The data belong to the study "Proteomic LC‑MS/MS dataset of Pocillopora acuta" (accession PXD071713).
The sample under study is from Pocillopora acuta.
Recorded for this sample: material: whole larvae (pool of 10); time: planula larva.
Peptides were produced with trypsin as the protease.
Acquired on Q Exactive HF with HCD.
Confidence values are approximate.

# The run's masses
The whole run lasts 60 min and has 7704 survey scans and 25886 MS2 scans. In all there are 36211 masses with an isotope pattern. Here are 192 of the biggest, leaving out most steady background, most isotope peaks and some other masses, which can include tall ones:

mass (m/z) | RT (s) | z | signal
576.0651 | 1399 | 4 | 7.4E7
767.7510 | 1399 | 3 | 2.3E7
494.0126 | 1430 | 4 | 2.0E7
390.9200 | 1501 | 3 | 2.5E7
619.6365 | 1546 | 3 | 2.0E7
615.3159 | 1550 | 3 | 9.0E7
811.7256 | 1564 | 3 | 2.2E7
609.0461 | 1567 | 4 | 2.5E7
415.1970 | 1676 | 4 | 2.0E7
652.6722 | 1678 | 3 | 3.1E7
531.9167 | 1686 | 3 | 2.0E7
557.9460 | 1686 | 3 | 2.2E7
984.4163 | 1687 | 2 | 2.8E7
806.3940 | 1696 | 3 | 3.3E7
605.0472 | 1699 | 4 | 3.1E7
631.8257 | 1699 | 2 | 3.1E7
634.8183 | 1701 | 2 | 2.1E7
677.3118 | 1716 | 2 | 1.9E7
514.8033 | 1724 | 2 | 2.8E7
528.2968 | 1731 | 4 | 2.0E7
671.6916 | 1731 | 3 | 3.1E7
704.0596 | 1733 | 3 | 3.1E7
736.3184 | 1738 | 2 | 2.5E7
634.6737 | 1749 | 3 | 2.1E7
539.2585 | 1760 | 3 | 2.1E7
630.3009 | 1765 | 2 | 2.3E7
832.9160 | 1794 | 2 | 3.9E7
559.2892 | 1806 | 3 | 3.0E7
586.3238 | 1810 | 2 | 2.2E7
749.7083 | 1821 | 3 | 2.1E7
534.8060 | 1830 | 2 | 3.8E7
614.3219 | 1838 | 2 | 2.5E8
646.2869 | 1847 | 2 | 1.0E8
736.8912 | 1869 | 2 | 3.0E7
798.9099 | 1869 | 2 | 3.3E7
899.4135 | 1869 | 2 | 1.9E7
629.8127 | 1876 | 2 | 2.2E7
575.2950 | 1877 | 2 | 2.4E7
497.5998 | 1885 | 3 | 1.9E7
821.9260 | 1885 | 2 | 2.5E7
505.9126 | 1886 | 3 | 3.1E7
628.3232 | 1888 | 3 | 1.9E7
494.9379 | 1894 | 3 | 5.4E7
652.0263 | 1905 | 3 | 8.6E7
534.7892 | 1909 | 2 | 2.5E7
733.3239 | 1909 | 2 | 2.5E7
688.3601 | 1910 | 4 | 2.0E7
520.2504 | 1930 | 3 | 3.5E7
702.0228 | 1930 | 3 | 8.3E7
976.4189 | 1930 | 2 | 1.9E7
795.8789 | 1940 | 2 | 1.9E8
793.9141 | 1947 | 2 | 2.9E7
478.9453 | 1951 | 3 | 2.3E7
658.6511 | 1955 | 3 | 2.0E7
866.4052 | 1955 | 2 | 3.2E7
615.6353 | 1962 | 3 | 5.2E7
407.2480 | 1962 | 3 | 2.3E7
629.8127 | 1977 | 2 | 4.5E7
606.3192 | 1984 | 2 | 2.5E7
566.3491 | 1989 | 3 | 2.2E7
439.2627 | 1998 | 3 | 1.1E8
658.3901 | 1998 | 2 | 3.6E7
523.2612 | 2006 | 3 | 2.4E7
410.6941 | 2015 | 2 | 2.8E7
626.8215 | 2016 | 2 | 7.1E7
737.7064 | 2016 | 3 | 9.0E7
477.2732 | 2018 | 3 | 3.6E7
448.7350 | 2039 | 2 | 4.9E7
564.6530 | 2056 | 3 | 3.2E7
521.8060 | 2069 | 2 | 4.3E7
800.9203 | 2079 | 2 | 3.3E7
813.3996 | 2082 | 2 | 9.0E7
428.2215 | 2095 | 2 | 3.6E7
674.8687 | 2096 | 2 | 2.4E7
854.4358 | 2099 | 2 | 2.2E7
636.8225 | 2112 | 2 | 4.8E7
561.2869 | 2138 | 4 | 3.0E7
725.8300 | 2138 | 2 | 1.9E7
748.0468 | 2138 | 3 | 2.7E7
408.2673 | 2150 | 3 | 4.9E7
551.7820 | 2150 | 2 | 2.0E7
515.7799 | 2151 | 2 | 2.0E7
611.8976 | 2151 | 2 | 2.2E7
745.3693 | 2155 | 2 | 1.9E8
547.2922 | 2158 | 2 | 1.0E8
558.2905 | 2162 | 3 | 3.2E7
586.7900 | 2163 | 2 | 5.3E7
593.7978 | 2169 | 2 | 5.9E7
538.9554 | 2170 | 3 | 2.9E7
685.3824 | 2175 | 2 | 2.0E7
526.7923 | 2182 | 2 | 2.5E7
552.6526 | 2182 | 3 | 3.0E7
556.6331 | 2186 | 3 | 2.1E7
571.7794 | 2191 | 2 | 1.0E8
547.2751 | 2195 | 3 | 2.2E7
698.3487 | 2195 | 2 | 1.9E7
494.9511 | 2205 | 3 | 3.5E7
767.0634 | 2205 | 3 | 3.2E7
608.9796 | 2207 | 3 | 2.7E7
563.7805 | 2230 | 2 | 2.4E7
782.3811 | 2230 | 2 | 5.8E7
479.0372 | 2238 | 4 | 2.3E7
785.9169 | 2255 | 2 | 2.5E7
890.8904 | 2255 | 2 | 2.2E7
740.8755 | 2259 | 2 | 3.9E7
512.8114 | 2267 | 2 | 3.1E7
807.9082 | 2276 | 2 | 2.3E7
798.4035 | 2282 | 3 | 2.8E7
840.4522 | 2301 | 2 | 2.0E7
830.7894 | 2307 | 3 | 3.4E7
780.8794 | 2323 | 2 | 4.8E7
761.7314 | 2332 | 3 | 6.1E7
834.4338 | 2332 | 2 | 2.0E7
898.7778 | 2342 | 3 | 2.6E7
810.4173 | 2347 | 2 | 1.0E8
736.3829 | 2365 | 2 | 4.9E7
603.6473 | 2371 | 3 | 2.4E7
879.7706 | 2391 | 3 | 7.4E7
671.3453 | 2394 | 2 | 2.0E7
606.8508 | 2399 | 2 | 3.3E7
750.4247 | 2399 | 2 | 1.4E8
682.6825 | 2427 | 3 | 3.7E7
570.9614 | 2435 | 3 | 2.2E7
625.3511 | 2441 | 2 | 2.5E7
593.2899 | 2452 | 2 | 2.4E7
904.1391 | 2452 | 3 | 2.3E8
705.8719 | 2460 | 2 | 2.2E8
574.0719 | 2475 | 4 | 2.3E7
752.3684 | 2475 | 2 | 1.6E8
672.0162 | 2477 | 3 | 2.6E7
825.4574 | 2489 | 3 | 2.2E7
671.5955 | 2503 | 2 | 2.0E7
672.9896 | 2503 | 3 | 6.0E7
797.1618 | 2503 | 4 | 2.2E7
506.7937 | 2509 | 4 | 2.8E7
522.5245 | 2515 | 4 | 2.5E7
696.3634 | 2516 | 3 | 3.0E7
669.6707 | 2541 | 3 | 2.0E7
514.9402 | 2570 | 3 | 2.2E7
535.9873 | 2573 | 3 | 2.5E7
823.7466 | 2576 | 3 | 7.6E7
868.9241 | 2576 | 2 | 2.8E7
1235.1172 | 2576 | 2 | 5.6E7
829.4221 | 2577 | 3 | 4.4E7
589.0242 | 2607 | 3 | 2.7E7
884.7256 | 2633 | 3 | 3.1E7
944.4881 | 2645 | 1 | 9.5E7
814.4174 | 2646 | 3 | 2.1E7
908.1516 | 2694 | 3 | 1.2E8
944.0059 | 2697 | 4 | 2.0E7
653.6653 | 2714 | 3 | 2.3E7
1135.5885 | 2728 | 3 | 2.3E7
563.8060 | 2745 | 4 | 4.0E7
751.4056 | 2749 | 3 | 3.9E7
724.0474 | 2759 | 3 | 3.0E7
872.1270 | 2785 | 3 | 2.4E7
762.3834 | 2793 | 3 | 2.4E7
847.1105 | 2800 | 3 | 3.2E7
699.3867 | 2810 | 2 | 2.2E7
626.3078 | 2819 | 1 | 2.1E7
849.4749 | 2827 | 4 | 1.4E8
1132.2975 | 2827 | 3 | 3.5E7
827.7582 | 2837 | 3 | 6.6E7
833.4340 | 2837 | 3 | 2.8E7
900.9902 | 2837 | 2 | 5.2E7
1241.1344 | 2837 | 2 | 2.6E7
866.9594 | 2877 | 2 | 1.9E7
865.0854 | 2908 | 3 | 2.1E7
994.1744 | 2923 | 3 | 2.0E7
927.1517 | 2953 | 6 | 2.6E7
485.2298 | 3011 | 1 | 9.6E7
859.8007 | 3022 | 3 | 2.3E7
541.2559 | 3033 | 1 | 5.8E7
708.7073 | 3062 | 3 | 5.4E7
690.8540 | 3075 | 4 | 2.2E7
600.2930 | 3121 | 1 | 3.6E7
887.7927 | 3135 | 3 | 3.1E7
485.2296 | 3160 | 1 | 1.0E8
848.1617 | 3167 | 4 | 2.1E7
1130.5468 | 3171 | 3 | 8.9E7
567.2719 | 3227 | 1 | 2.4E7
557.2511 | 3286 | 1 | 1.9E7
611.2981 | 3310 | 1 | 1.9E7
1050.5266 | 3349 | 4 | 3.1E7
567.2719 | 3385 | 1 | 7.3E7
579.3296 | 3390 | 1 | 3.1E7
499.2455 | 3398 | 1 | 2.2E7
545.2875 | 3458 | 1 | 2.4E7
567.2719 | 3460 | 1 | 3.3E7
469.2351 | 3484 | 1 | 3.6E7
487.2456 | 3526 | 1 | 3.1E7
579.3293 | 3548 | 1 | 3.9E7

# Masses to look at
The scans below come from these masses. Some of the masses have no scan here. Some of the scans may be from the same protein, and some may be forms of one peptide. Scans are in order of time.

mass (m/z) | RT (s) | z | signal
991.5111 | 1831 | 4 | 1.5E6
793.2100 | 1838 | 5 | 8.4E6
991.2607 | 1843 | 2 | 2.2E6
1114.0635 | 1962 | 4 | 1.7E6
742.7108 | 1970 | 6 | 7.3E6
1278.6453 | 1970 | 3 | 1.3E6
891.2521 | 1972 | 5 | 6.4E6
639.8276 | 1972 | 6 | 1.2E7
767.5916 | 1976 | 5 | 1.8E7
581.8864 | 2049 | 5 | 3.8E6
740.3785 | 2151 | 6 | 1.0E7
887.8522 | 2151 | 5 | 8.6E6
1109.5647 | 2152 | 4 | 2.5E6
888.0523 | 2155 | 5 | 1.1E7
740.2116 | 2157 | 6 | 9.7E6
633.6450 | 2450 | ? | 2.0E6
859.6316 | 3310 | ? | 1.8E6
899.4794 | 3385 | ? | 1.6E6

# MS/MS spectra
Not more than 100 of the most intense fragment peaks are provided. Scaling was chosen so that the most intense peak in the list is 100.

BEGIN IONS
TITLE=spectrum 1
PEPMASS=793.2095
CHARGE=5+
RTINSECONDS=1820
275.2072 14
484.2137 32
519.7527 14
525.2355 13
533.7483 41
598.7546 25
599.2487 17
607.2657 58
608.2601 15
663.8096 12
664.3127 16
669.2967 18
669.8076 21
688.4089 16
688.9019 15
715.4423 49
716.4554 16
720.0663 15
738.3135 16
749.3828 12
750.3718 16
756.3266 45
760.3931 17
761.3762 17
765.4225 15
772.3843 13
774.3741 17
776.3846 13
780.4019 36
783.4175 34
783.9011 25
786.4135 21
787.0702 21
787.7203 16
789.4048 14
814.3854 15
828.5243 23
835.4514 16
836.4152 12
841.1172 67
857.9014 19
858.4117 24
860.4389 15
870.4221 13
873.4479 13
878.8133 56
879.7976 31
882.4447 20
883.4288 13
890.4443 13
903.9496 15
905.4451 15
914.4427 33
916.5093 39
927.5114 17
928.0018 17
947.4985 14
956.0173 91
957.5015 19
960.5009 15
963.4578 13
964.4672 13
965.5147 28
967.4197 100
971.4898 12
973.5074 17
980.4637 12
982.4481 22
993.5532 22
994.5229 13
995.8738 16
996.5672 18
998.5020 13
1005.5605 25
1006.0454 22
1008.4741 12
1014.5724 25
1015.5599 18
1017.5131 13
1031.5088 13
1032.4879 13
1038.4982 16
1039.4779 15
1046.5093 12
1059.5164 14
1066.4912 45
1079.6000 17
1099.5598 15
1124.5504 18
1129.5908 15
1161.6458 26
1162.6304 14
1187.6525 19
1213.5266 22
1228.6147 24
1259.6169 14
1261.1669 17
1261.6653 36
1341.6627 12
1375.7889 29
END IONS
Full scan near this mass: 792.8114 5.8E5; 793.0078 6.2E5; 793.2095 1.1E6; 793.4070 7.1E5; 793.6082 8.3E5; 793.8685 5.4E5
Matches: {"NGDRPESPNVM[Oxidation]IIFTDGGTHKSSKPYSTVLPTLEKK with an M+2 precursor": "90%"}
Source protein: VWFA domain-containing protein (PMEA_00009234, A0AAU9WQ06, Pocillopora meandrina)
Labelled peaks: 275.2072 y2, 484.2137 b9 2+, 525.2355 b10-NH3 2+, 533.7483 b10 2+, 598.7546 b11-NH3 2+, 607.2657 b11 2+, 663.8096 b12 2+, 664.3127 b12 2+ M+1, 669.2967 b6, 688.4089 y12 2+, 715.4423 y6, 720.0663 y20 3+, 738.3135 b7-H2O, 756.3266 b7, 789.4048 precursor-NH3 5+, 828.5243 y7, 841.1172 y23 3+, 878.8133 y24 3+, 916.5093 y25 3+, 965.5147 y26 3+, 967.4197 b9, 1038.4982 a10, 1066.4912 b10, 1079.6000 y20 2+, 1187.6525 y22 2+, 1213.5266 b11, 1261.1669 y23 2+, 1261.6653 y23 2+ M+1, 1341.6627 b25 2+, 1375.7889 y12

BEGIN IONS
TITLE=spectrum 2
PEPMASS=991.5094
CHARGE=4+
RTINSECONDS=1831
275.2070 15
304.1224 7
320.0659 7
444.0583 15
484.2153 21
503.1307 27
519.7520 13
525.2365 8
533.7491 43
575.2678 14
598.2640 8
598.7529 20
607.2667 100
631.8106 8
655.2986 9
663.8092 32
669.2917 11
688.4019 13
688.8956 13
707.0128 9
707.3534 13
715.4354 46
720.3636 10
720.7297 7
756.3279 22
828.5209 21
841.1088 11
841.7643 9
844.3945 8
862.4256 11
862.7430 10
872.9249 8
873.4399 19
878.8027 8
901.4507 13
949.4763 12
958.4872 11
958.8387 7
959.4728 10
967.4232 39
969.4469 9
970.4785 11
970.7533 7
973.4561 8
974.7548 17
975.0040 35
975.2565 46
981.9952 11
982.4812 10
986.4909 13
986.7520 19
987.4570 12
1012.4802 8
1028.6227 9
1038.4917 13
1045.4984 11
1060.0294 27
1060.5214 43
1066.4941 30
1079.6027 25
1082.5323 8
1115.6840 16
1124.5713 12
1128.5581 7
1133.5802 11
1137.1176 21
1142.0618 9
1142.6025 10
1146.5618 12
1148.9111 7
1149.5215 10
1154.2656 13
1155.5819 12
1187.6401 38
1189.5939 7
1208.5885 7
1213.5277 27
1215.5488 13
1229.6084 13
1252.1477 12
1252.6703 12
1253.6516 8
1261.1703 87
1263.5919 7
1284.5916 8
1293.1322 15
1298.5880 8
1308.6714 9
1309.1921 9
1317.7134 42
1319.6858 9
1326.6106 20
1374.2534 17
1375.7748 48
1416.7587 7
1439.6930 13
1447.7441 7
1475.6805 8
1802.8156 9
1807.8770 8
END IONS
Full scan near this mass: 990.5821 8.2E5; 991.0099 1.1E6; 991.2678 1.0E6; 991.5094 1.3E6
Matches: {"NGDRPESPNVM[Oxidation]IIFTDGGTHKSSKPYSTVLPTLEKK with an M+3 precursor": "90%"}
Source protein: VWFA domain-containing protein (PMEA_00009234, A0AAU9WQ06, Pocillopora meandrina)
Labelled peaks: 275.2070 y2, 484.2153 b9 2+, 525.2365 b10-NH3 2+, 533.7491 b10 2+, 598.2640 b11-H2O 2+, 598.7529 b11-NH3 2+, 607.2667 b11 2+, 655.2986 b12-NH3 2+, 663.8092 b12 2+, 669.2917 b6, 688.4019 y12 2+, 715.4354 y6, 720.3636 b13 2+, 756.3279 b7, 828.5209 y7, 841.1088 y23 3+, 844.3945 b15 2+, 862.4256 b24 3+, 878.8027 y24 3+, 967.4232 b9, 974.7548 precursor-CH4SO 4+, 975.0040 precursor-CH4SO 4+ M+1, 975.2565 precursor-CH4SO 4+ M+2, 986.4909 precursor-NH3 4+, 1028.6227 y9, 1038.4917 a10, 1066.4941 b10, 1079.6027 y20 2+, 1082.5323 b30 3+, 1115.6840 y10, 1137.1176 y21 2+, 1142.0618 b21 2+, 1149.5215 b11-CH4SO, 1187.6401 y22 2+, 1213.5277 b11, 1252.1477 y23-H2O 2+, 1252.6703 y23-NH3 2+, 1261.1703 y23 2+, 1284.5916 b24-NH3 2+, 1293.1322 b24 2+, 1309.1921 y24-NH3 2+, 1317.7134 y24 2+, 1326.6106 b12, 1374.2534 y25 2+, 1375.7748 y12, 1439.6930 b13, 1447.7441 y26 2+, 1802.8156 b16

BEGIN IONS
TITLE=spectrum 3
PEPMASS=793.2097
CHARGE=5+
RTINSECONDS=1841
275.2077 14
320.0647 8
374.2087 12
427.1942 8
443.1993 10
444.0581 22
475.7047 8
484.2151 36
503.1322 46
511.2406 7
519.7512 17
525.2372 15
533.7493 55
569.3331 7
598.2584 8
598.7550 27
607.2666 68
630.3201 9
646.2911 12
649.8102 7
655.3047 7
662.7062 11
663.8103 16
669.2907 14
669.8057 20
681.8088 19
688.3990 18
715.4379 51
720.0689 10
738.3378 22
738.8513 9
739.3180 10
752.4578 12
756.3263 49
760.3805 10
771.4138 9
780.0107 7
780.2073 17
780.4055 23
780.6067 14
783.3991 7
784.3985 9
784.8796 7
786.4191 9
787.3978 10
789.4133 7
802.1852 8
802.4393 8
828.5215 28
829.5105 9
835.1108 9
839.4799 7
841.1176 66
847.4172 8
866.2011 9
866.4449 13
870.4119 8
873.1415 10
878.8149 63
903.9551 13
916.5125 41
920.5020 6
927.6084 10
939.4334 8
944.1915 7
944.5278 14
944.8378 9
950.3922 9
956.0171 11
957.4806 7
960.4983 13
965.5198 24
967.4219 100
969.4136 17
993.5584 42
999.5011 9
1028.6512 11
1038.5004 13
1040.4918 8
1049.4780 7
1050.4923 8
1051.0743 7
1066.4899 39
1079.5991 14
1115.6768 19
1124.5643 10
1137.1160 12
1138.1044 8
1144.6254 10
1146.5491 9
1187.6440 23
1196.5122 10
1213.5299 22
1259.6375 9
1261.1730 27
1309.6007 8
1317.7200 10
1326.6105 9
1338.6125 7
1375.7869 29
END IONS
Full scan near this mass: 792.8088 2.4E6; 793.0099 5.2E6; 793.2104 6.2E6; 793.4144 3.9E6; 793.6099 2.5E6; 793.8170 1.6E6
Matches: {"NGDRPESPNVM[Oxidation]IIFTDGGTHKSSKPYSTVLPTLEKK with an M+2 precursor": "99%"}
Source protein: VWFA domain-containing protein (PMEA_00009234, A0AAU9WQ06, Pocillopora meandrina)
Labelled peaks: 275.2077 y2, 374.2087 internal M[Oxidation]II, 427.1942 b8 2+, 443.1993 b4, 475.7047 b9-NH3 2+, 484.2151 b9 2+, 525.2372 b10-NH3 2+, 533.7493 b10 2+, 569.3331 internal PTLEK, 598.2584 b11-H2O 2+, 598.7550 b11-NH3 2+, 607.2666 b11 2+, 655.3047 b12-NH3 2+, 663.8103 b12 2+, 669.2907 b6, 688.3990 y12 2+, 715.4379 y6, 720.0689 y20 3+, 756.3263 b7, 780.0107 precursor-CH4SO 5+, 780.2073 precursor-CH4SO 5+ M+1, 780.4055 precursor-CH4SO 5+ M+2, 780.6067 precursor-CH4SO 5+ M+3, 784.8796 b14-H2O 2+, 789.4133 precursor-NH3 5+, 828.5215 y7, 839.4799 y15 2+, 841.1176 y23 3+, 878.8149 y24 3+, 916.5125 y25 3+, 939.4334 a9, 950.3922 b9-NH3, 965.5198 y26 3+, 967.4219 b9, 1028.6512 y9, 1038.5004 a10, 1049.4780 b10-NH3, 1051.0743 y19 2+, 1066.4899 b10, 1079.5991 y20 2+, 1115.6768 y10, 1137.1160 y21 2+, 1187.6440 y22 2+, 1196.5122 b11-NH3, 1213.5299 b11, 1261.1730 y23 2+, 1309.6007 b12-NH3, 1317.7200 y24 2+, 1326.6105 b12, 1375.7869 y12

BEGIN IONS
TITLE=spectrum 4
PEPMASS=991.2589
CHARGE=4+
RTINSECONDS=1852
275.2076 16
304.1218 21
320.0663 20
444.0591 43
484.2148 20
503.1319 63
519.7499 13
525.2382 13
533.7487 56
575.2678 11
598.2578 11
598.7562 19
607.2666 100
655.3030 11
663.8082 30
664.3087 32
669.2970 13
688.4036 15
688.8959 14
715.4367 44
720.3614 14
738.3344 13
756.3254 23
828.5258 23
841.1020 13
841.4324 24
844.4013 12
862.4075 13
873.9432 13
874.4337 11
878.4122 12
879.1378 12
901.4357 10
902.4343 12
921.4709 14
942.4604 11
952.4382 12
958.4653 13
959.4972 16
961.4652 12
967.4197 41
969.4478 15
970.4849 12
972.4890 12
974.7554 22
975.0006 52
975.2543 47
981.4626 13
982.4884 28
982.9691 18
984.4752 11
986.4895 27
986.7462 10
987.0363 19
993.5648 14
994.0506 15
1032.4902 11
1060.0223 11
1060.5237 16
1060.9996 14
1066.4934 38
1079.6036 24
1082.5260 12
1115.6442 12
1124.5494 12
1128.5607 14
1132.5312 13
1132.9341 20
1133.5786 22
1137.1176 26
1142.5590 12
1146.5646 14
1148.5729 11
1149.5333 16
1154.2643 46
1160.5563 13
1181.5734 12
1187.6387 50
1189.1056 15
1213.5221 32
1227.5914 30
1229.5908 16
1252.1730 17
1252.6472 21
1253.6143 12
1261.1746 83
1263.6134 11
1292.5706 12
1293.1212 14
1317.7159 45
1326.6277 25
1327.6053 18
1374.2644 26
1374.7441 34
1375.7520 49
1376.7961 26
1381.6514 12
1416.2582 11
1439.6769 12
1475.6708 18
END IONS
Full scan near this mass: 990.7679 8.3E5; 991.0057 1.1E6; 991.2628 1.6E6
Matches: {"NGDRPESPNVM[Oxidation]IIFTDGGTHKSSKPYSTVLPTLEKK with an M+2 precursor": "90%"}
Source protein: VWFA domain-containing protein (PMEA_00009234, A0AAU9WQ06, Pocillopora meandrina)
Labelled peaks: 275.2076 y2, 484.2148 b9 2+, 525.2382 b10-NH3 2+, 533.7487 b10 2+, 598.2578 b11-H2O 2+, 598.7562 b11-NH3 2+, 607.2666 b11 2+, 655.3030 b12-NH3 2+, 663.8082 b12 2+, 664.3087 b12 2+ M+1, 669.2970 b6, 688.4036 y12 2+, 715.4367 y6, 720.3614 b13 2+, 756.3254 b7, 828.5258 y7, 841.1020 y23 3+, 841.4324 y23 3+ M+1, 844.4013 b15 2+, 862.4075 b24 3+, 967.4197 b9, 974.7554 precursor-CH4SO 4+, 975.0006 precursor-CH4SO 4+ M+1, 975.2543 precursor-CH4SO 4+ M+2, 986.4895 precursor-NH3 4+, 986.7462 precursor-NH3 4+ M+1, 1066.4934 b10, 1079.6036 y20 2+, 1082.5260 b30 3+, 1137.1176 y21 2+, 1148.5729 b32 3+, 1149.5333 b11-CH4SO, 1187.6387 y22 2+, 1213.5221 b11, 1252.1730 y23-H2O 2+, 1252.6472 y23-NH3 2+, 1261.1746 y23 2+, 1293.1212 b24 2+, 1317.7159 y24 2+, 1326.6277 b12, 1374.2644 y25 2+, 1439.6769 b13

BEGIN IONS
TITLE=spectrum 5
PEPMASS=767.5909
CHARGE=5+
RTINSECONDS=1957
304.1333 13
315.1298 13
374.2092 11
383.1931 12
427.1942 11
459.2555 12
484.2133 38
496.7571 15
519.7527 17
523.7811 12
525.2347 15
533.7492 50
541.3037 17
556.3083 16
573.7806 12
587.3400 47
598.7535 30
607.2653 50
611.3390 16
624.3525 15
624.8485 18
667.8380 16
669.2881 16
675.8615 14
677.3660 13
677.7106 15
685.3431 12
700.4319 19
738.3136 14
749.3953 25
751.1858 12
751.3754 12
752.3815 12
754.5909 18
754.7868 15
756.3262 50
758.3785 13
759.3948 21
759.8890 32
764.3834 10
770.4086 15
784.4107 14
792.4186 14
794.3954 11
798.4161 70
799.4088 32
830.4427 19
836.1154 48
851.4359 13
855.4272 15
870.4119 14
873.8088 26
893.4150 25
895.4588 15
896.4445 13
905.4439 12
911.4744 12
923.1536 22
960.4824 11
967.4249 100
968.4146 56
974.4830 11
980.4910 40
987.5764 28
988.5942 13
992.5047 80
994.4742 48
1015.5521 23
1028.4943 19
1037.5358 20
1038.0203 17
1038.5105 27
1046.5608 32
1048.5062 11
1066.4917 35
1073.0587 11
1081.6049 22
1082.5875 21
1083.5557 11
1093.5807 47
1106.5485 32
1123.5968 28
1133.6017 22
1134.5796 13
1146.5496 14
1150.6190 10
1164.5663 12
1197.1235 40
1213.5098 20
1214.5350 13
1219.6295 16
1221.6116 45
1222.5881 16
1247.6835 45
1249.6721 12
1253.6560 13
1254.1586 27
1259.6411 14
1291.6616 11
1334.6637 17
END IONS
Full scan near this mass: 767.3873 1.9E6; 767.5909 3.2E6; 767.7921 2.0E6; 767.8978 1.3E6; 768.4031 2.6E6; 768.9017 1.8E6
Matches: {"NGDRPESPNVM[Oxidation]IIFTDGGTHKSSKPYSTVLPTLEK with an M+2 precursor": "90%"}
Source protein: VWFA domain-containing protein (PMEA_00009234, A0AAU9WQ06, Pocillopora meandrina)
Labelled peaks: 374.2092 internal M[Oxidation]II, 427.1942 b8 2+, 484.2133 b9 2+, 525.2347 b10-NH3 2+, 533.7492 b10 2+, 587.3400 y5, 598.7535 b11-NH3 2+, 607.2653 b11 2+, 624.3525 y11 2+, 624.8485 y11 2+ M+1, 669.2881 b6, 677.3660 y19 3+, 700.4319 y6, 738.3136 b7-H2O, 749.3953 y21 3+, 756.3262 b7, 798.4161 y22 3+, 836.1154 y23 3+, 873.8088 y24 3+, 893.4150 b16-NH3 2+, 967.4249 b9, 987.5764 y9, 1015.5521 y19 2+, 1066.4917 b10, 1073.0587 y20 2+, 1123.5968 y21 2+, 1133.6017 y10-NH3, 1150.6190 y10, 1197.1235 y22 2+, 1213.5098 b11, 1247.6835 y11, 1253.6560 y23 2+, 1254.1586 y23 2+ M+1

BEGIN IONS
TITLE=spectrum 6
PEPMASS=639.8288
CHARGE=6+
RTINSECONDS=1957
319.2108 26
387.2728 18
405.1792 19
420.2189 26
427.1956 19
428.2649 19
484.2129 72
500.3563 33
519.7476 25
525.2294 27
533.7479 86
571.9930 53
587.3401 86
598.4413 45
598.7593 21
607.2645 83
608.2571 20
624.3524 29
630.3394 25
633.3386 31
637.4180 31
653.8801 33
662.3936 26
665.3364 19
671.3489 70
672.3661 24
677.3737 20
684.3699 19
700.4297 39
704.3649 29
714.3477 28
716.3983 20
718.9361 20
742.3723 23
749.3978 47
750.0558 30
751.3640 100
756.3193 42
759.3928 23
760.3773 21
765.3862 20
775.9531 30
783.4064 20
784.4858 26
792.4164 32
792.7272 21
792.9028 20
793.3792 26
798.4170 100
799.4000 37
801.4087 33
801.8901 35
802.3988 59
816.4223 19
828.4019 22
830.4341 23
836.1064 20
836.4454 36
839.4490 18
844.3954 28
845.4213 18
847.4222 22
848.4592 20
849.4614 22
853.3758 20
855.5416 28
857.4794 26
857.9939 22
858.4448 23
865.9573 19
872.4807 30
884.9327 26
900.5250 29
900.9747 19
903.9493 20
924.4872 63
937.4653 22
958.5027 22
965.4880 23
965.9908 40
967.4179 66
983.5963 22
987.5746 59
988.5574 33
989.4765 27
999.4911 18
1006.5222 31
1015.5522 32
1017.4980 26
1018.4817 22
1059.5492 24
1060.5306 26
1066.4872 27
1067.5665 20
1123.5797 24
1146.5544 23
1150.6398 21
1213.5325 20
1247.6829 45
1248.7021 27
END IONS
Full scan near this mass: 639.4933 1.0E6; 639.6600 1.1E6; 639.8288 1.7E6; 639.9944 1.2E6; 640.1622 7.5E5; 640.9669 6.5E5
Matches: {"NGDRPESPNVM[Oxidation]IIFTDGGTHKSSKPYSTVLPTLEK with an M+2 precursor": "90%"}
Source protein: VWFA domain-containing protein (PMEA_00009234, A0AAU9WQ06, Pocillopora meandrina)
Labelled peaks: 427.1956 b8 2+, 484.2129 b9 2+, 525.2294 b10-NH3 2+, 533.7479 b10 2+, 587.3401 y5, 598.7593 b11-NH3 2+, 607.2645 b11 2+, 624.3524 y11 2+, 677.3737 y19 3+, 684.3699 internal PNVM[Oxidation]II, 700.4297 y6, 749.3978 y21 3+, 756.3193 b7, 798.4170 y22 3+, 836.1064 y23 3+, 836.4454 y23 3+ M+1, 844.3954 b15 2+, 853.3758 b8, 900.5250 y8, 967.4179 b9, 987.5746 y9, 1015.5522 y19 2+, 1066.4872 b10, 1123.5797 y21 2+, 1150.6398 y10, 1213.5325 b11, 1247.6829 y11

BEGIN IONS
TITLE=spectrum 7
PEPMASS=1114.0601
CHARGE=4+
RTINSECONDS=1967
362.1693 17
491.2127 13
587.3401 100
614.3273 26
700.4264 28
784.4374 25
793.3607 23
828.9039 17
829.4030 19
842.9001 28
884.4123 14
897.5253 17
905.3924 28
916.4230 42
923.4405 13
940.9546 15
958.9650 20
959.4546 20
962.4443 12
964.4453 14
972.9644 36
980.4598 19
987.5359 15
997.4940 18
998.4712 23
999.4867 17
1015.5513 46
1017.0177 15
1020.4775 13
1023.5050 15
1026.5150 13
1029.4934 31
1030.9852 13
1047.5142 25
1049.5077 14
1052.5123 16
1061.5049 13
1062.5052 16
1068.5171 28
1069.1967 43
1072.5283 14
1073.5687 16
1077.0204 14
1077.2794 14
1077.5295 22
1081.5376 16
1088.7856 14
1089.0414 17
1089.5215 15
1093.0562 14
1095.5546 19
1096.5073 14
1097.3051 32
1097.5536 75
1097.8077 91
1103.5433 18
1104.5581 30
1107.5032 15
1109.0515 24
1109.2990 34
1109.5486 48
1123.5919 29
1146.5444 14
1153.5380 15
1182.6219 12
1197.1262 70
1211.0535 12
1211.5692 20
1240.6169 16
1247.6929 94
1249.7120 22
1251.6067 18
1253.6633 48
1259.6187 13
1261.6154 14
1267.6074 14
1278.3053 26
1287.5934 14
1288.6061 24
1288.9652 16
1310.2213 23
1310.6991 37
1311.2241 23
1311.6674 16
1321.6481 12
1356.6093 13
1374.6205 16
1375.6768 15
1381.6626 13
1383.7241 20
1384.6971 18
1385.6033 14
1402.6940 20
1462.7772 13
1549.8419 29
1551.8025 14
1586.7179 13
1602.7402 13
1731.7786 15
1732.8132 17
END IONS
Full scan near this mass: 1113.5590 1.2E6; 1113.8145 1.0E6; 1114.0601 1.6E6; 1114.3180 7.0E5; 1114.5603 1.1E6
Matches: {"VFDEKNGDRPESPNVM[Oxidation]IIFTDGGTHKSSKPYSTVLPTLEK with an M+3 precursor": "90%"}
Source protein: VWFA domain-containing protein (PMEA_00009234, A0AAU9WQ06, Pocillopora meandrina)
Labelled peaks: 362.1693 b3, 491.2127 b4, 587.3401 y5, 700.4264 y6, 793.3607 b14 2+, 842.9001 b15 2+, 905.3924 b8, 916.4230 b16 2+, 964.4453 b17-NH3 2+, 972.9644 b17 2+, 1015.5513 y19 2+, 1020.4775 b18-H2O 2+, 1029.4934 b18 2+, 1061.5049 b9, 1062.5052 b9 M+1, 1068.5171 b29 3+, 1097.3051 precursor-CH4SO 4+, 1097.5536 precursor-CH4SO 4+ M+1, 1097.8077 precursor-CH4SO 4+ M+2, 1109.0515 precursor-NH3 4+, 1109.2990 precursor-NH3 4+ M+1, 1109.5486 precursor-NH3 4+ M+2, 1123.5919 y21 2+, 1153.5380 b20 2+, 1182.6219 y32 3+, 1197.1262 y22 2+, 1211.0535 b21 2+, 1247.6929 y11, 1253.6633 y23 2+, 1287.5934 b11, 1288.6061 b11 M+1, 1310.2213 y24 2+, 1356.6093 b12-H2O, 1374.6205 b12, 1383.7241 y25 2+, 1549.8419 y14

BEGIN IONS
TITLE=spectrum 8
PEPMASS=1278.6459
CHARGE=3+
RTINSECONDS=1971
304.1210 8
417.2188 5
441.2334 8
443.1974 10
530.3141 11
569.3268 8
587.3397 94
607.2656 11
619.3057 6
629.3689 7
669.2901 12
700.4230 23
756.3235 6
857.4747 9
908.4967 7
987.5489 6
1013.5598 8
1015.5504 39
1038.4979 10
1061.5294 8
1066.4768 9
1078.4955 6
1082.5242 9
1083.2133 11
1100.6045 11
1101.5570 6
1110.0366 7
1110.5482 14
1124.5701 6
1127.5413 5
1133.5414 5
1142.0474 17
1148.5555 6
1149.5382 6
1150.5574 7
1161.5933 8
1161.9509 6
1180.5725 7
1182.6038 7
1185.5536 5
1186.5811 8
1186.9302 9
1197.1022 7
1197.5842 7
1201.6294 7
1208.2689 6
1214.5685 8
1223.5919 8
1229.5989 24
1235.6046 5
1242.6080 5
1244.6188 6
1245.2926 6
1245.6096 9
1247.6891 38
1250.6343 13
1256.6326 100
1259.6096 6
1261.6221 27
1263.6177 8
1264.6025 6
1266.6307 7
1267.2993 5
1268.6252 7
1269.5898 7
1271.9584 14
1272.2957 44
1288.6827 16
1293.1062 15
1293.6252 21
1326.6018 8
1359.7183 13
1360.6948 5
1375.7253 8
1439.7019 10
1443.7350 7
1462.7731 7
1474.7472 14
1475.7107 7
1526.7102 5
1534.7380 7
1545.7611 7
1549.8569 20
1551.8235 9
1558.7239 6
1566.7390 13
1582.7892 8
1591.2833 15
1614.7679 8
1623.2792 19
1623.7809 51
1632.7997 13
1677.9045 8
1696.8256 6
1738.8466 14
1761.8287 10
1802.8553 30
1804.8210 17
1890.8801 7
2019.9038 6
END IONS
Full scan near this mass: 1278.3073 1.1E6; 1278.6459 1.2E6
Matches: {"NGDRPESPNVM[Oxidation]IIFTDGGTHKSSKPYSTVLPTLEK with an M+2 precursor": "90%"}
Source protein: VWFA domain-containing protein (PMEA_00009234, A0AAU9WQ06, Pocillopora meandrina)
Labelled peaks: 441.2334 internal PTLE, 443.1974 b4, 569.3268 y5-H2O, 587.3397 y5, 607.2656 b11 2+, 669.2901 b6, 700.4230 y6, 756.3235 b7, 1015.5504 y19 2+, 1038.4979 a10, 1066.4768 b10, 1133.5414 b21-NH3 2+, 1142.0474 b21 2+, 1182.6038 y32 3+, 1185.5536 b22 2+, 1197.1022 y22 2+, 1247.6891 y11, 1256.6326 precursor-CH4SO 3+, 1271.9584 precursor-H2O 3+, 1272.2957 precursor-NH3 3+, 1293.1062 b24 2+, 1326.6018 b12, 1439.7019 b13, 1549.8569 y14, 1566.7390 b29 2+, 1614.7679 b30-NH3 2+, 1623.2792 b30 2+, 1623.7809 b30 2+ M+1, 1802.8553 b16

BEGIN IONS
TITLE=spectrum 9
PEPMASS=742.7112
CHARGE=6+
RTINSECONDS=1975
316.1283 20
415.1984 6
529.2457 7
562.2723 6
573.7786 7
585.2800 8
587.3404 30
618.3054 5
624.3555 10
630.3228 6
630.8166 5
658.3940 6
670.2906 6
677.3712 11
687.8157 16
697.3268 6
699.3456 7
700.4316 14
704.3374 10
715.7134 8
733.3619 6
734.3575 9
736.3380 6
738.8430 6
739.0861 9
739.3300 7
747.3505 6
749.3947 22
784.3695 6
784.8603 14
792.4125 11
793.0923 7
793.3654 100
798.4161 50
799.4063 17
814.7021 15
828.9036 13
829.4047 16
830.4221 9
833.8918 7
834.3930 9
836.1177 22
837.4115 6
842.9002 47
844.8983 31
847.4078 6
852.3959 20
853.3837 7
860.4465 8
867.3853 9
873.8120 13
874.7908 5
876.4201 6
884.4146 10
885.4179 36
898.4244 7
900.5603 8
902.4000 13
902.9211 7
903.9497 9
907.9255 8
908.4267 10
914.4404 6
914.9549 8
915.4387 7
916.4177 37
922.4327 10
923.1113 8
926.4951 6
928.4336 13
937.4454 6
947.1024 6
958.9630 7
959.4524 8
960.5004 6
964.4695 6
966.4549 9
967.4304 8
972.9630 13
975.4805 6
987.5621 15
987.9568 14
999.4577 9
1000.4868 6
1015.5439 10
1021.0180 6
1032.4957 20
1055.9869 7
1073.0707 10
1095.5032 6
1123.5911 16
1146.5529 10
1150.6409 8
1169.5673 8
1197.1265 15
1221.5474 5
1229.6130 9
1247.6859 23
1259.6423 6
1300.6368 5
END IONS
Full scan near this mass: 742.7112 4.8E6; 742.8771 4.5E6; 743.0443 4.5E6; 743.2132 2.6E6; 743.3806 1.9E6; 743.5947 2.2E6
Matches: {"VFDEKNGDRPESPNVM[Oxidation]IIFTDGGTHKSSKPYSTVLPTLEK with an M+1 precursor": "90%"}
Source protein: VWFA domain-containing protein (PMEA_00009234, A0AAU9WQ06, Pocillopora meandrina)
Labelled peaks: 529.2457 b14 3+, 562.2723 b15 3+, 587.3404 y5, 624.3555 y11 2+, 677.3712 y19 3+, 687.8157 b12 2+, 700.4316 y6, 715.7134 y20 3+, 733.3619 b6, 736.3380 b13 2+, 749.3947 y21 3+, 784.3695 b14-H2O 2+, 784.8603 b14-NH3 2+, 793.3654 b14 2+, 798.4161 y22 3+, 833.8918 b15-H2O 2+, 834.3930 b15-NH3 2+, 836.1177 y23 3+, 842.9002 b15 2+, 873.8120 y24 3+, 916.4177 b16 2+, 972.9630 b17 2+, 987.5621 y9, 1015.5439 y19 2+, 1073.0707 y20 2+, 1123.5911 y21 2+, 1150.6409 y10, 1197.1265 y22 2+, 1247.6859 y11

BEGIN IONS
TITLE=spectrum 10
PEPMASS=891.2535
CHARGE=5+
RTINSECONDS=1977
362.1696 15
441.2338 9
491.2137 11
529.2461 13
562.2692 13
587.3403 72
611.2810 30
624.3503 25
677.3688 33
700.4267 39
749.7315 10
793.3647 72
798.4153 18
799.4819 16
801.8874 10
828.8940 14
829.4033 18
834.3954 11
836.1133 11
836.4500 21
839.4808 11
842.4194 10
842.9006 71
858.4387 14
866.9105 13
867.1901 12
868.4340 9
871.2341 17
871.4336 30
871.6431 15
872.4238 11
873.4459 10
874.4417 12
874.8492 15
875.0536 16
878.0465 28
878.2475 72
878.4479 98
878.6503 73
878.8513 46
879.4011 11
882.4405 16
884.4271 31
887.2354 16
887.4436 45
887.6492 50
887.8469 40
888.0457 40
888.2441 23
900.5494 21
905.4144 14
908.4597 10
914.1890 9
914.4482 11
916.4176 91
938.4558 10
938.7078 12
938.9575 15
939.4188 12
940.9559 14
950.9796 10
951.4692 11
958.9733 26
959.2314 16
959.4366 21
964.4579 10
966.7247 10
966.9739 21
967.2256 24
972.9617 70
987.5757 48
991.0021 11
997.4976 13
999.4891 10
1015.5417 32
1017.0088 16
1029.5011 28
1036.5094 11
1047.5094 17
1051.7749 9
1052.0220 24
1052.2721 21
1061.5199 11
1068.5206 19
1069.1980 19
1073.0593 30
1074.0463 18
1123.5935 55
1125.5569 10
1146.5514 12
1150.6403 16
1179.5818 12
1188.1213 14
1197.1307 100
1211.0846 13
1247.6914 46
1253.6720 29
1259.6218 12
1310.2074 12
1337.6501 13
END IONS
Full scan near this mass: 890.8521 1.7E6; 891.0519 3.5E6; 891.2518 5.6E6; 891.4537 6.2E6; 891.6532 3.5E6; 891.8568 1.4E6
Matches: {"VFDEKNGDRPESPNVM[Oxidation]IIFTDGGTHKSSKPYSTVLPTLEK with an M+2 precursor": "99%"}
Source protein: VWFA domain-containing protein (PMEA_00009234, A0AAU9WQ06, Pocillopora meandrina)
Labelled peaks: 362.1696 b3, 441.2338 internal PTLE, 491.2137 b4, 529.2461 b14 3+, 562.2692 b15 3+, 587.3403 y5, 611.2810 b16 3+, 624.3503 y11 2+, 677.3688 y19 3+, 700.4267 y6, 793.3647 b14 2+, 798.4153 y22 3+, 799.4819 y7, 834.3954 b15-NH3 2+, 836.1133 y23 3+, 836.4500 y23 3+ M+1, 839.4808 y15 2+, 842.9006 b15 2+, 878.0465 precursor-CH4SO 5+, 878.2475 precursor-CH4SO 5+ M+1, 878.4479 precursor-CH4SO 5+ M+2, 878.6503 precursor-CH4SO 5+ M+3, 879.4011 b24 3+, 887.2354 precursor-H2O 5+, 887.4436 precursor-NH3 5+, 887.6492 precursor-NH3 5+ M+1, 887.8469 precursor-NH3 5+ M+2, 888.0457 precursor-NH3 5+ M+3, 900.5494 y8, 905.4144 b8, 916.4176 b16 2+, 964.4579 b17-NH3 2+, 972.9617 b17 2+, 987.5757 y9, 1015.5417 y19 2+, 1029.5011 b18 2+, 1061.5199 b9, 1068.5206 b29 3+, 1073.0593 y20 2+, 1123.5935 y21 2+, 1150.6403 y10, 1188.1213 y22-H2O 2+, 1197.1307 y22 2+, 1211.0846 b21 2+, 1247.6914 y11, 1253.6720 y23 2+, 1310.2074 y24 2+

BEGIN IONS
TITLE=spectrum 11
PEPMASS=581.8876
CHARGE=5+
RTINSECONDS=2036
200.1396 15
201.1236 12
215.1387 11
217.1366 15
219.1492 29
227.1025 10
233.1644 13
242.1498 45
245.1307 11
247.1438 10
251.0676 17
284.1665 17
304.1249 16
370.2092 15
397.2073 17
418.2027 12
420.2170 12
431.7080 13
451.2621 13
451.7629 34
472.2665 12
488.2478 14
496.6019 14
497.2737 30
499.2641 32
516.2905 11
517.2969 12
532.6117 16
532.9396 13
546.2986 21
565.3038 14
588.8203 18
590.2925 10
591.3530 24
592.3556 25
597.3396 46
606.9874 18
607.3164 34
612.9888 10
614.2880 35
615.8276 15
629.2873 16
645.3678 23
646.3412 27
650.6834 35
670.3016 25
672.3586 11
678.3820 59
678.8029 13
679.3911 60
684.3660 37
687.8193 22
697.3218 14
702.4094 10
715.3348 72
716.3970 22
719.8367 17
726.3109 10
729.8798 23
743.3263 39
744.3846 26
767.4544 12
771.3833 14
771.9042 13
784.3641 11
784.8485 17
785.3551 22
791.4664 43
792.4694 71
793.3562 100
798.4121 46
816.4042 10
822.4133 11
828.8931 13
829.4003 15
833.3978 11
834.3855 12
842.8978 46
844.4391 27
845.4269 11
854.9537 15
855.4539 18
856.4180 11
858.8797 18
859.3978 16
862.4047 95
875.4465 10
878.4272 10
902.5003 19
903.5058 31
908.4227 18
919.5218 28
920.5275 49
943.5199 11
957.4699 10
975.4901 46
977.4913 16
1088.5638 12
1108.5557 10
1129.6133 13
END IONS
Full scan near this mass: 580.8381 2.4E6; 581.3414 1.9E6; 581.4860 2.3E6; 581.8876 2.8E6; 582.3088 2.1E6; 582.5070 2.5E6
Matches: {"VFDEKNGDRPESPNVMIIFTDGGTHK with an M+2 precursor": "90%"}
Source protein: VWFA domain-containing protein (PMEA_00009234, A0AAU9WQ06, Pocillopora meandrina)
Labelled peaks: 219.1492 a2, 247.1438 b2, 284.1665 y2, 431.7080 y8 2+, 488.2478 y9 2+, 499.2641 y5, 614.2880 y6, 678.8029 b12-H2O 2+, 687.8193 b12 2+, 697.3218 y7-H2O, 715.3348 y7, 784.3641 b14-H2O 2+, 784.8485 b14-NH3 2+, 785.3551 b14-NH3 2+ M+1, 793.3562 b14 2+, 834.3855 b15-NH3 2+, 842.8978 b15 2+, 862.4047 y8, 908.4227 b16 2+, 957.4699 y9-H2O, 975.4901 y9, 1088.5638 y10

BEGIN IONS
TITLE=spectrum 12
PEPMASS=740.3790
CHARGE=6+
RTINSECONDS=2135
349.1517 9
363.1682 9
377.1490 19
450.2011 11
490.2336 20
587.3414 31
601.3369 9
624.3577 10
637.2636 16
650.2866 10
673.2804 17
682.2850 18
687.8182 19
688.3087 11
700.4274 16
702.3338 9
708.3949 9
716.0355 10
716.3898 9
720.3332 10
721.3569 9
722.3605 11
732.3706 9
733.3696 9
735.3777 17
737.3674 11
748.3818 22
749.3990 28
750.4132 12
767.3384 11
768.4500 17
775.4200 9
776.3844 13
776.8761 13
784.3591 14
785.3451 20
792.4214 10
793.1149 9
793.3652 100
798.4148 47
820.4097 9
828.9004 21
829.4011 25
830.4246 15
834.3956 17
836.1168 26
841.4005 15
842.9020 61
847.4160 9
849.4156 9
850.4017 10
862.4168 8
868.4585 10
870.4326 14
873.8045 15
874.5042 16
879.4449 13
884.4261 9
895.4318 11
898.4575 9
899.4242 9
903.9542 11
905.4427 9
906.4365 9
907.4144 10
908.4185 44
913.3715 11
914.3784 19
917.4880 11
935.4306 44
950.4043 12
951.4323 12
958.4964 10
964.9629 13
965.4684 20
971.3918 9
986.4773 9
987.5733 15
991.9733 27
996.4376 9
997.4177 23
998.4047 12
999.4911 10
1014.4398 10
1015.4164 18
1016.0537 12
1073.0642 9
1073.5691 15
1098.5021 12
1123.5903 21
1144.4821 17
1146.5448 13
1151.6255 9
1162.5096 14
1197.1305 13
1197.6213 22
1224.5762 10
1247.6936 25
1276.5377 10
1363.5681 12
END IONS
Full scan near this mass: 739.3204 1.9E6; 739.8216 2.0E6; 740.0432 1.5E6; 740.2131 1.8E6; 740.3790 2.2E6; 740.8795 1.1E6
Matches: {"VFDEKNGDRPESPNVMIIFTDGGTHKSSKPYSTVLPTLEK with an M+3 precursor": "90%"}
Source protein: VWFA domain-containing protein (PMEA_00009234, A0AAU9WQ06, Pocillopora meandrina)
Labelled peaks: 587.3414 y5, 624.3577 y11 2+, 687.8182 b12 2+, 700.4274 y6, 749.3990 y21 3+, 775.4200 y14 2+, 784.3591 b14-H2O 2+, 793.3652 b14 2+, 798.4148 y22 3+, 834.3956 b15-NH3 2+, 836.1168 y23 3+, 842.9020 b15 2+, 873.8045 y24 3+, 899.4242 b16-H2O 2+, 908.4185 b16 2+, 917.4880 y25 3+, 964.9629 b17 2+, 965.4684 b17 2+ M+1, 987.5733 y9, 1073.0642 y20 2+, 1073.5691 y20 2+ M+1, 1123.5903 y21 2+, 1197.1305 y22 2+, 1247.6936 y11

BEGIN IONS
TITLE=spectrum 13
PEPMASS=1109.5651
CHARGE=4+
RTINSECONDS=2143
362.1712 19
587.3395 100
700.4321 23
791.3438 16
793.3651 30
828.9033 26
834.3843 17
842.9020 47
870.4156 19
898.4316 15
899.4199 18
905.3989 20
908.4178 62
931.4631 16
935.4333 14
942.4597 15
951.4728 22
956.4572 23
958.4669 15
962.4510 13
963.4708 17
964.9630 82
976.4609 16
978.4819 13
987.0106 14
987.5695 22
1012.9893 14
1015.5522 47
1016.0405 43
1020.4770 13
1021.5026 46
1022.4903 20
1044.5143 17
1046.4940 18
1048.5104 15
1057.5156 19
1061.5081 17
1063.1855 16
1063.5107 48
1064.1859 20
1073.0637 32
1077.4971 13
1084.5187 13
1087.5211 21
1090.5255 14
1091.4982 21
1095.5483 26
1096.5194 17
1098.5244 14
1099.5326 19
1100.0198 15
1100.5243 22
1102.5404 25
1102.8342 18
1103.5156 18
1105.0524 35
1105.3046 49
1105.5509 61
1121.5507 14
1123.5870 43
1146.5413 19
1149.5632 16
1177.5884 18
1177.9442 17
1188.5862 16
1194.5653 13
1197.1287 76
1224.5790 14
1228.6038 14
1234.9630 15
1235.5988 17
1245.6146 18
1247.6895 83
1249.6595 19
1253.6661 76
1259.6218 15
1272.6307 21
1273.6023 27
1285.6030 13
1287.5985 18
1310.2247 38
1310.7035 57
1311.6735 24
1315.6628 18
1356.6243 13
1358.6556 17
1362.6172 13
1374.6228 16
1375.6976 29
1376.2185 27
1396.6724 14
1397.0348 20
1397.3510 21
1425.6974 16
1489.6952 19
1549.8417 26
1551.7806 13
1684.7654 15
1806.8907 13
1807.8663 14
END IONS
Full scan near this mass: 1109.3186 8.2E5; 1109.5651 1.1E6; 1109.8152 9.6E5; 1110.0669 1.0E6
Matches: {"VFDEKNGDRPESPNVMIIFTDGGTHKSSKPYSTVLPTLEK with an M+1 precursor": "99%"}
Source protein: VWFA domain-containing protein (PMEA_00009234, A0AAU9WQ06, Pocillopora meandrina)
Labelled peaks: 362.1712 b3, 587.3395 y5, 700.4321 y6, 793.3651 b14 2+, 834.3843 b15-NH3 2+, 842.9020 b15 2+, 899.4199 b16-H2O 2+, 905.3989 b8, 908.4178 b16 2+, 956.4572 b17-NH3 2+, 962.4510 b26 3+, 964.9630 b17 2+, 987.5695 y9, 1012.9893 b18-NH3 2+, 1015.5522 y19 2+, 1020.4770 b28 3+, 1021.5026 b18 2+, 1061.5081 b9, 1063.1855 b29 3+, 1063.5107 b29 3+ M+1, 1073.0637 y20 2+, 1095.5483 b30 3+, 1105.0524 precursor-NH3 4+, 1105.3046 precursor-NH3 4+ M+1, 1105.5509 precursor-NH3 4+ M+2, 1123.5870 y21 2+, 1188.5862 y22-NH3 2+, 1194.5653 b21-NH3 2+, 1197.1287 y22 2+, 1245.6146 b34 3+, 1247.6895 y11, 1253.6661 y23 2+, 1272.6307 y35 3+, 1287.5985 b11, 1310.2247 y24 2+, 1315.6628 b36 3+, 1356.6243 b12-H2O, 1374.6228 b12, 1549.8417 y14, 1684.7654 b15

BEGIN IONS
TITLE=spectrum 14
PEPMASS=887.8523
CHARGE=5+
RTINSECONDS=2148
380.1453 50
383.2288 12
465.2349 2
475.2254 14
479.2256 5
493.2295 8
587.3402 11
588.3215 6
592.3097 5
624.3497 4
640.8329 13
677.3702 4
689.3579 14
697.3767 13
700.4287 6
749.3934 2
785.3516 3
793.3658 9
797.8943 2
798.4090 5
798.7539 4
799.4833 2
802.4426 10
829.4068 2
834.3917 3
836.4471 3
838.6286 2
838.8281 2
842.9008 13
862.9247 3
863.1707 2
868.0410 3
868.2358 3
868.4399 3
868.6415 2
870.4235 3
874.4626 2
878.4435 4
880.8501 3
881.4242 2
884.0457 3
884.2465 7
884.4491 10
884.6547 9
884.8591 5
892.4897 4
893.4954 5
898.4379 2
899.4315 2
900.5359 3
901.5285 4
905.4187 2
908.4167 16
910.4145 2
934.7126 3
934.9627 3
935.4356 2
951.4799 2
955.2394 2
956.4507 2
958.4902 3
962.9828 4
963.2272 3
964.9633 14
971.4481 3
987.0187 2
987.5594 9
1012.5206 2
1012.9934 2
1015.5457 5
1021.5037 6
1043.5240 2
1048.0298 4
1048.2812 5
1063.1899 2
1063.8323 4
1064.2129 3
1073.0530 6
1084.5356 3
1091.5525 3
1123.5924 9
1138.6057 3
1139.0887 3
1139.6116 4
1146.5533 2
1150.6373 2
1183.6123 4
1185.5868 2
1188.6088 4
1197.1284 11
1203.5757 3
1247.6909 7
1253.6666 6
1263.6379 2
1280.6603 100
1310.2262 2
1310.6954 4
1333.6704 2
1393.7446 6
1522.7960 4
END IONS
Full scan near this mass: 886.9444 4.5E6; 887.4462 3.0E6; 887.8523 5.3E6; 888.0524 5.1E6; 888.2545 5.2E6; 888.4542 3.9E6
Matches: {"VFDEKNGDRPESPNVMIIFTDGGTHKSSKPYSTVLPTLEK with an M+1 precursor": "90%"}
Source protein: VWFA domain-containing protein (PMEA_00009234, A0AAU9WQ06, Pocillopora meandrina)
Labelled peaks: 587.3402 y5, 624.3497 y11 2+, 677.3702 y19 3+, 700.4287 y6, 749.3934 y21 3+, 793.3658 b14 2+, 798.4090 y22 3+, 799.4833 y7, 834.3917 b15-NH3 2+, 842.9008 b15 2+, 884.0457 precursor-H2O 5+, 884.2465 precursor-NH3 5+, 884.4491 precursor-NH3 5+ M+1, 884.6547 precursor-NH3 5+ M+2, 884.8591 precursor-NH3 5+ M+3, 900.5359 y8, 908.4167 b16 2+, 956.4507 b17-NH3 2+, 964.9633 b17 2+, 987.5594 y9, 1012.9934 b18-NH3 2+, 1015.5457 y19 2+, 1021.5037 b18 2+, 1063.1899 b29 3+, 1073.0530 y20 2+, 1123.5924 y21 2+, 1150.6373 y10, 1188.6088 y22-NH3 2+, 1197.1284 y22 2+, 1247.6909 y11, 1253.6666 y23 2+

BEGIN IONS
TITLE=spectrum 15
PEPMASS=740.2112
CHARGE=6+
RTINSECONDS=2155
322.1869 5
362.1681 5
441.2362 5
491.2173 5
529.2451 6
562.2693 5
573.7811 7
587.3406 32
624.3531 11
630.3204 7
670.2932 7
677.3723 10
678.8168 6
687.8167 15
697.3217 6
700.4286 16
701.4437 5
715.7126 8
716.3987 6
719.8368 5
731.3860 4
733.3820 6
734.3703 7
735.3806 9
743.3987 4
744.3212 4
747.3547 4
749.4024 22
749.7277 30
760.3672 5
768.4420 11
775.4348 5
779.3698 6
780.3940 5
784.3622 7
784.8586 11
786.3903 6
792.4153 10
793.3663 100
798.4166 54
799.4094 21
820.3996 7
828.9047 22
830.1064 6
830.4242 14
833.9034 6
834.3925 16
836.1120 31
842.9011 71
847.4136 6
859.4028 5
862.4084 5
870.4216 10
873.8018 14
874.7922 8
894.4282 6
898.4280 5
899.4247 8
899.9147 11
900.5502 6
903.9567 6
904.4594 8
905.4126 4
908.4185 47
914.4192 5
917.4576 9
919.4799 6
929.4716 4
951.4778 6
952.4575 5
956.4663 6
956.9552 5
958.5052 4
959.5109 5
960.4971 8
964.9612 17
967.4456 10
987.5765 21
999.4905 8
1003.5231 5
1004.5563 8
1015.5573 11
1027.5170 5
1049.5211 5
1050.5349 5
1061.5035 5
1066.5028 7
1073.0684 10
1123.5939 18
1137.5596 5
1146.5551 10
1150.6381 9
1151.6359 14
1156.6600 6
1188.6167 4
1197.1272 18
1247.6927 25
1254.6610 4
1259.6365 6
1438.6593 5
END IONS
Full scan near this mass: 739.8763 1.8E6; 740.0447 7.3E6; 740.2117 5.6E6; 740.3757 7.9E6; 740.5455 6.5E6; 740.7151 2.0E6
Matches: {"VFDEKNGDRPESPNVMIIFTDGGTHKSSKPYSTVLPTLEK with an M+2 precursor": "99%"}
Source protein: VWFA domain-containing protein (PMEA_00009234, A0AAU9WQ06, Pocillopora meandrina)
Labelled peaks: 362.1681 b3, 441.2362 internal PTLE, 491.2173 b4, 529.2451 b14 3+, 562.2693 b15 3+, 587.3406 y5, 624.3531 y11 2+, 677.3723 y19 3+, 678.8168 b12-H2O 2+, 687.8167 b12 2+, 700.4286 y6, 715.7126 y20 3+, 749.4024 y21 3+, 775.4348 y14 2+, 784.3622 b14-H2O 2+, 784.8586 b14-NH3 2+, 793.3663 b14 2+, 798.4166 y22 3+, 833.9034 b15-H2O 2+, 834.3925 b15-NH3 2+, 836.1120 y23 3+, 842.9011 b15 2+, 873.8018 y24 3+, 899.4247 b16-H2O 2+, 899.9147 b16-NH3 2+, 900.5502 y8, 905.4126 b8, 908.4185 b16 2+, 956.4663 b17-NH3 2+, 964.9612 b17 2+, 987.5765 y9, 1015.5573 y19 2+, 1061.5035 b9, 1073.0684 y20 2+, 1123.5939 y21 2+, 1150.6381 y10, 1151.6359 y10 M+1, 1188.6167 y22-NH3 2+, 1197.1272 y22 2+, 1247.6927 y11

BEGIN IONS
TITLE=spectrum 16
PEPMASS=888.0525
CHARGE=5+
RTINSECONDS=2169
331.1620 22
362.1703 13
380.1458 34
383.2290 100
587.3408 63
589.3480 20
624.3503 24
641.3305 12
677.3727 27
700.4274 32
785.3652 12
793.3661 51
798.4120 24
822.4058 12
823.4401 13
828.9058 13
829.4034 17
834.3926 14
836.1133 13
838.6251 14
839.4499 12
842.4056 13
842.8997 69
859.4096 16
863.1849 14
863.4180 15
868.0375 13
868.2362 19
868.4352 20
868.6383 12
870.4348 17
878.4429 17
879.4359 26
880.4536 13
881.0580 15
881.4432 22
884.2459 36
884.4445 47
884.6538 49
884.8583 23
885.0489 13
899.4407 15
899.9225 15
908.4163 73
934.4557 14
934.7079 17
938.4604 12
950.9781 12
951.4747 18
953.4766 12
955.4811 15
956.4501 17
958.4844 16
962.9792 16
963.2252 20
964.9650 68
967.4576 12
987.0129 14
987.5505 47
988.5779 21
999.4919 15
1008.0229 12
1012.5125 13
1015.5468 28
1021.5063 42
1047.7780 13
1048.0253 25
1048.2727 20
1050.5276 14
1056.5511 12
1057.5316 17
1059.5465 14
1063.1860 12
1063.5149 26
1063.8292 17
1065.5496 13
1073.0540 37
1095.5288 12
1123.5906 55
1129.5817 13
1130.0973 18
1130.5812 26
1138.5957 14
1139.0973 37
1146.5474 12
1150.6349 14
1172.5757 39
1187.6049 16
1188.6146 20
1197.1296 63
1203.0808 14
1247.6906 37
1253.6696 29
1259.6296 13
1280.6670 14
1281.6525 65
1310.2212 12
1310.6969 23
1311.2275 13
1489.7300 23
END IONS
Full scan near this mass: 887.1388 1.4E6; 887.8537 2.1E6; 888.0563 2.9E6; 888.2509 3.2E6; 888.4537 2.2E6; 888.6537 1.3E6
Matches: {"VFDEKNGDRPESPNVMIIFTDGGTHKSSKPYSTVLPTLEK with an M+2 precursor": "90%"}
Source protein: VWFA domain-containing protein (PMEA_00009234, A0AAU9WQ06, Pocillopora meandrina)
Labelled peaks: 362.1703 b3, 587.3408 y5, 624.3503 y11 2+, 677.3727 y19 3+, 700.4274 y6, 793.3661 b14 2+, 798.4120 y22 3+, 834.3926 b15-NH3 2+, 836.1133 y23 3+, 842.8997 b15 2+, 884.2459 precursor-NH3 5+, 884.4445 precursor-NH3 5+ M+1, 899.9225 b16-NH3 2+, 908.4163 b16 2+, 956.4501 b17-NH3 2+, 964.9650 b17 2+, 1012.5125 b18-H2O 2+, 1015.5468 y19 2+, 1021.5063 b18 2+, 1063.1860 b29 3+, 1063.5149 b29 3+ M+1, 1073.0540 y20 2+, 1095.5288 b30 3+, 1123.5906 y21 2+, 1150.6349 y10, 1188.6146 y22-NH3 2+, 1197.1296 y22 2+, 1203.0808 b21 2+, 1247.6906 y11, 1253.6696 y23 2+, 1310.2212 y24 2+

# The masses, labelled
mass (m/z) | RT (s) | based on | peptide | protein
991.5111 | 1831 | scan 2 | NGDRPESPNVM[Oxidation]IIFTDGGTHKSSKPYSTVLPTLEKK with an M+3 precursor | VWFA domain-containing protein (A0AAU9WQ06)
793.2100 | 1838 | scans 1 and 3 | NGDRPESPNVM[Oxidation]IIFTDGGTHKSSKPYSTVLPTLEKK with an M+2 precursor | VWFA domain-containing protein (A0AAU9WQ06)
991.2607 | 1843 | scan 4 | NGDRPESPNVM[Oxidation]IIFTDGGTHKSSKPYSTVLPTLEKK with an M+2 precursor | VWFA domain-containing protein (A0AAU9WQ06)
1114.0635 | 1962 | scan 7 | VFDEKNGDRPESPNVM[Oxidation]IIFTDGGTHKSSKPYSTVLPTLEK with an M+3 precursor | VWFA domain-containing protein (A0AAU9WQ06)
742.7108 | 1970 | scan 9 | VFDEKNGDRPESPNVM[Oxidation]IIFTDGGTHKSSKPYSTVLPTLEK with an M+1 precursor | VWFA domain-containing protein (A0AAU9WQ06)
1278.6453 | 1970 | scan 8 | NGDRPESPNVM[Oxidation]IIFTDGGTHKSSKPYSTVLPTLEK with an M+2 precursor | VWFA domain-containing protein (A0AAU9WQ06)
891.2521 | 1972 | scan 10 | VFDEKNGDRPESPNVM[Oxidation]IIFTDGGTHKSSKPYSTVLPTLEK with an M+2 precursor | VWFA domain-containing protein (A0AAU9WQ06)
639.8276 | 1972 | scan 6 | NGDRPESPNVM[Oxidation]IIFTDGGTHKSSKPYSTVLPTLEK with an M+2 precursor | VWFA domain-containing protein (A0AAU9WQ06)
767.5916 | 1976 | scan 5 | NGDRPESPNVM[Oxidation]IIFTDGGTHKSSKPYSTVLPTLEK with an M+2 precursor | VWFA domain-containing protein (A0AAU9WQ06)
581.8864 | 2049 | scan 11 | VFDEKNGDRPESPNVMIIFTDGGTHK with an M+2 precursor | VWFA domain-containing protein (A0AAU9WQ06)
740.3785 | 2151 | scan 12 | VFDEKNGDRPESPNVMIIFTDGGTHKSSKPYSTVLPTLEK with an M+3 precursor | VWFA domain-containing protein (A0AAU9WQ06)
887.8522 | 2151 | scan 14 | VFDEKNGDRPESPNVMIIFTDGGTHKSSKPYSTVLPTLEK with an M+1 precursor | VWFA domain-containing protein (A0AAU9WQ06)
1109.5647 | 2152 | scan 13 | VFDEKNGDRPESPNVMIIFTDGGTHKSSKPYSTVLPTLEK with an M+1 precursor | VWFA domain-containing protein (A0AAU9WQ06)
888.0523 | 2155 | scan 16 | VFDEKNGDRPESPNVMIIFTDGGTHKSSKPYSTVLPTLEK with an M+2 precursor | VWFA domain-containing protein (A0AAU9WQ06)
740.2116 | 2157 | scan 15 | VFDEKNGDRPESPNVMIIFTDGGTHKSSKPYSTVLPTLEK with an M+2 precursor | VWFA domain-containing protein (A0AAU9WQ06)
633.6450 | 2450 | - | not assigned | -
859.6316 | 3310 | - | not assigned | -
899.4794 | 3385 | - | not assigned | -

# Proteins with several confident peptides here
- Scans 1, 2, 3, 4, 5, 6, 7, 8, 9, 10, 11, 12, 13, 14, 15 and 16: 4 peptides of VWFA domain-containing protein (PMEA_00009234, A0AAU9WQ06, Pocillopora meandrina). These scans cover residues 117-157 of its 1151 residues.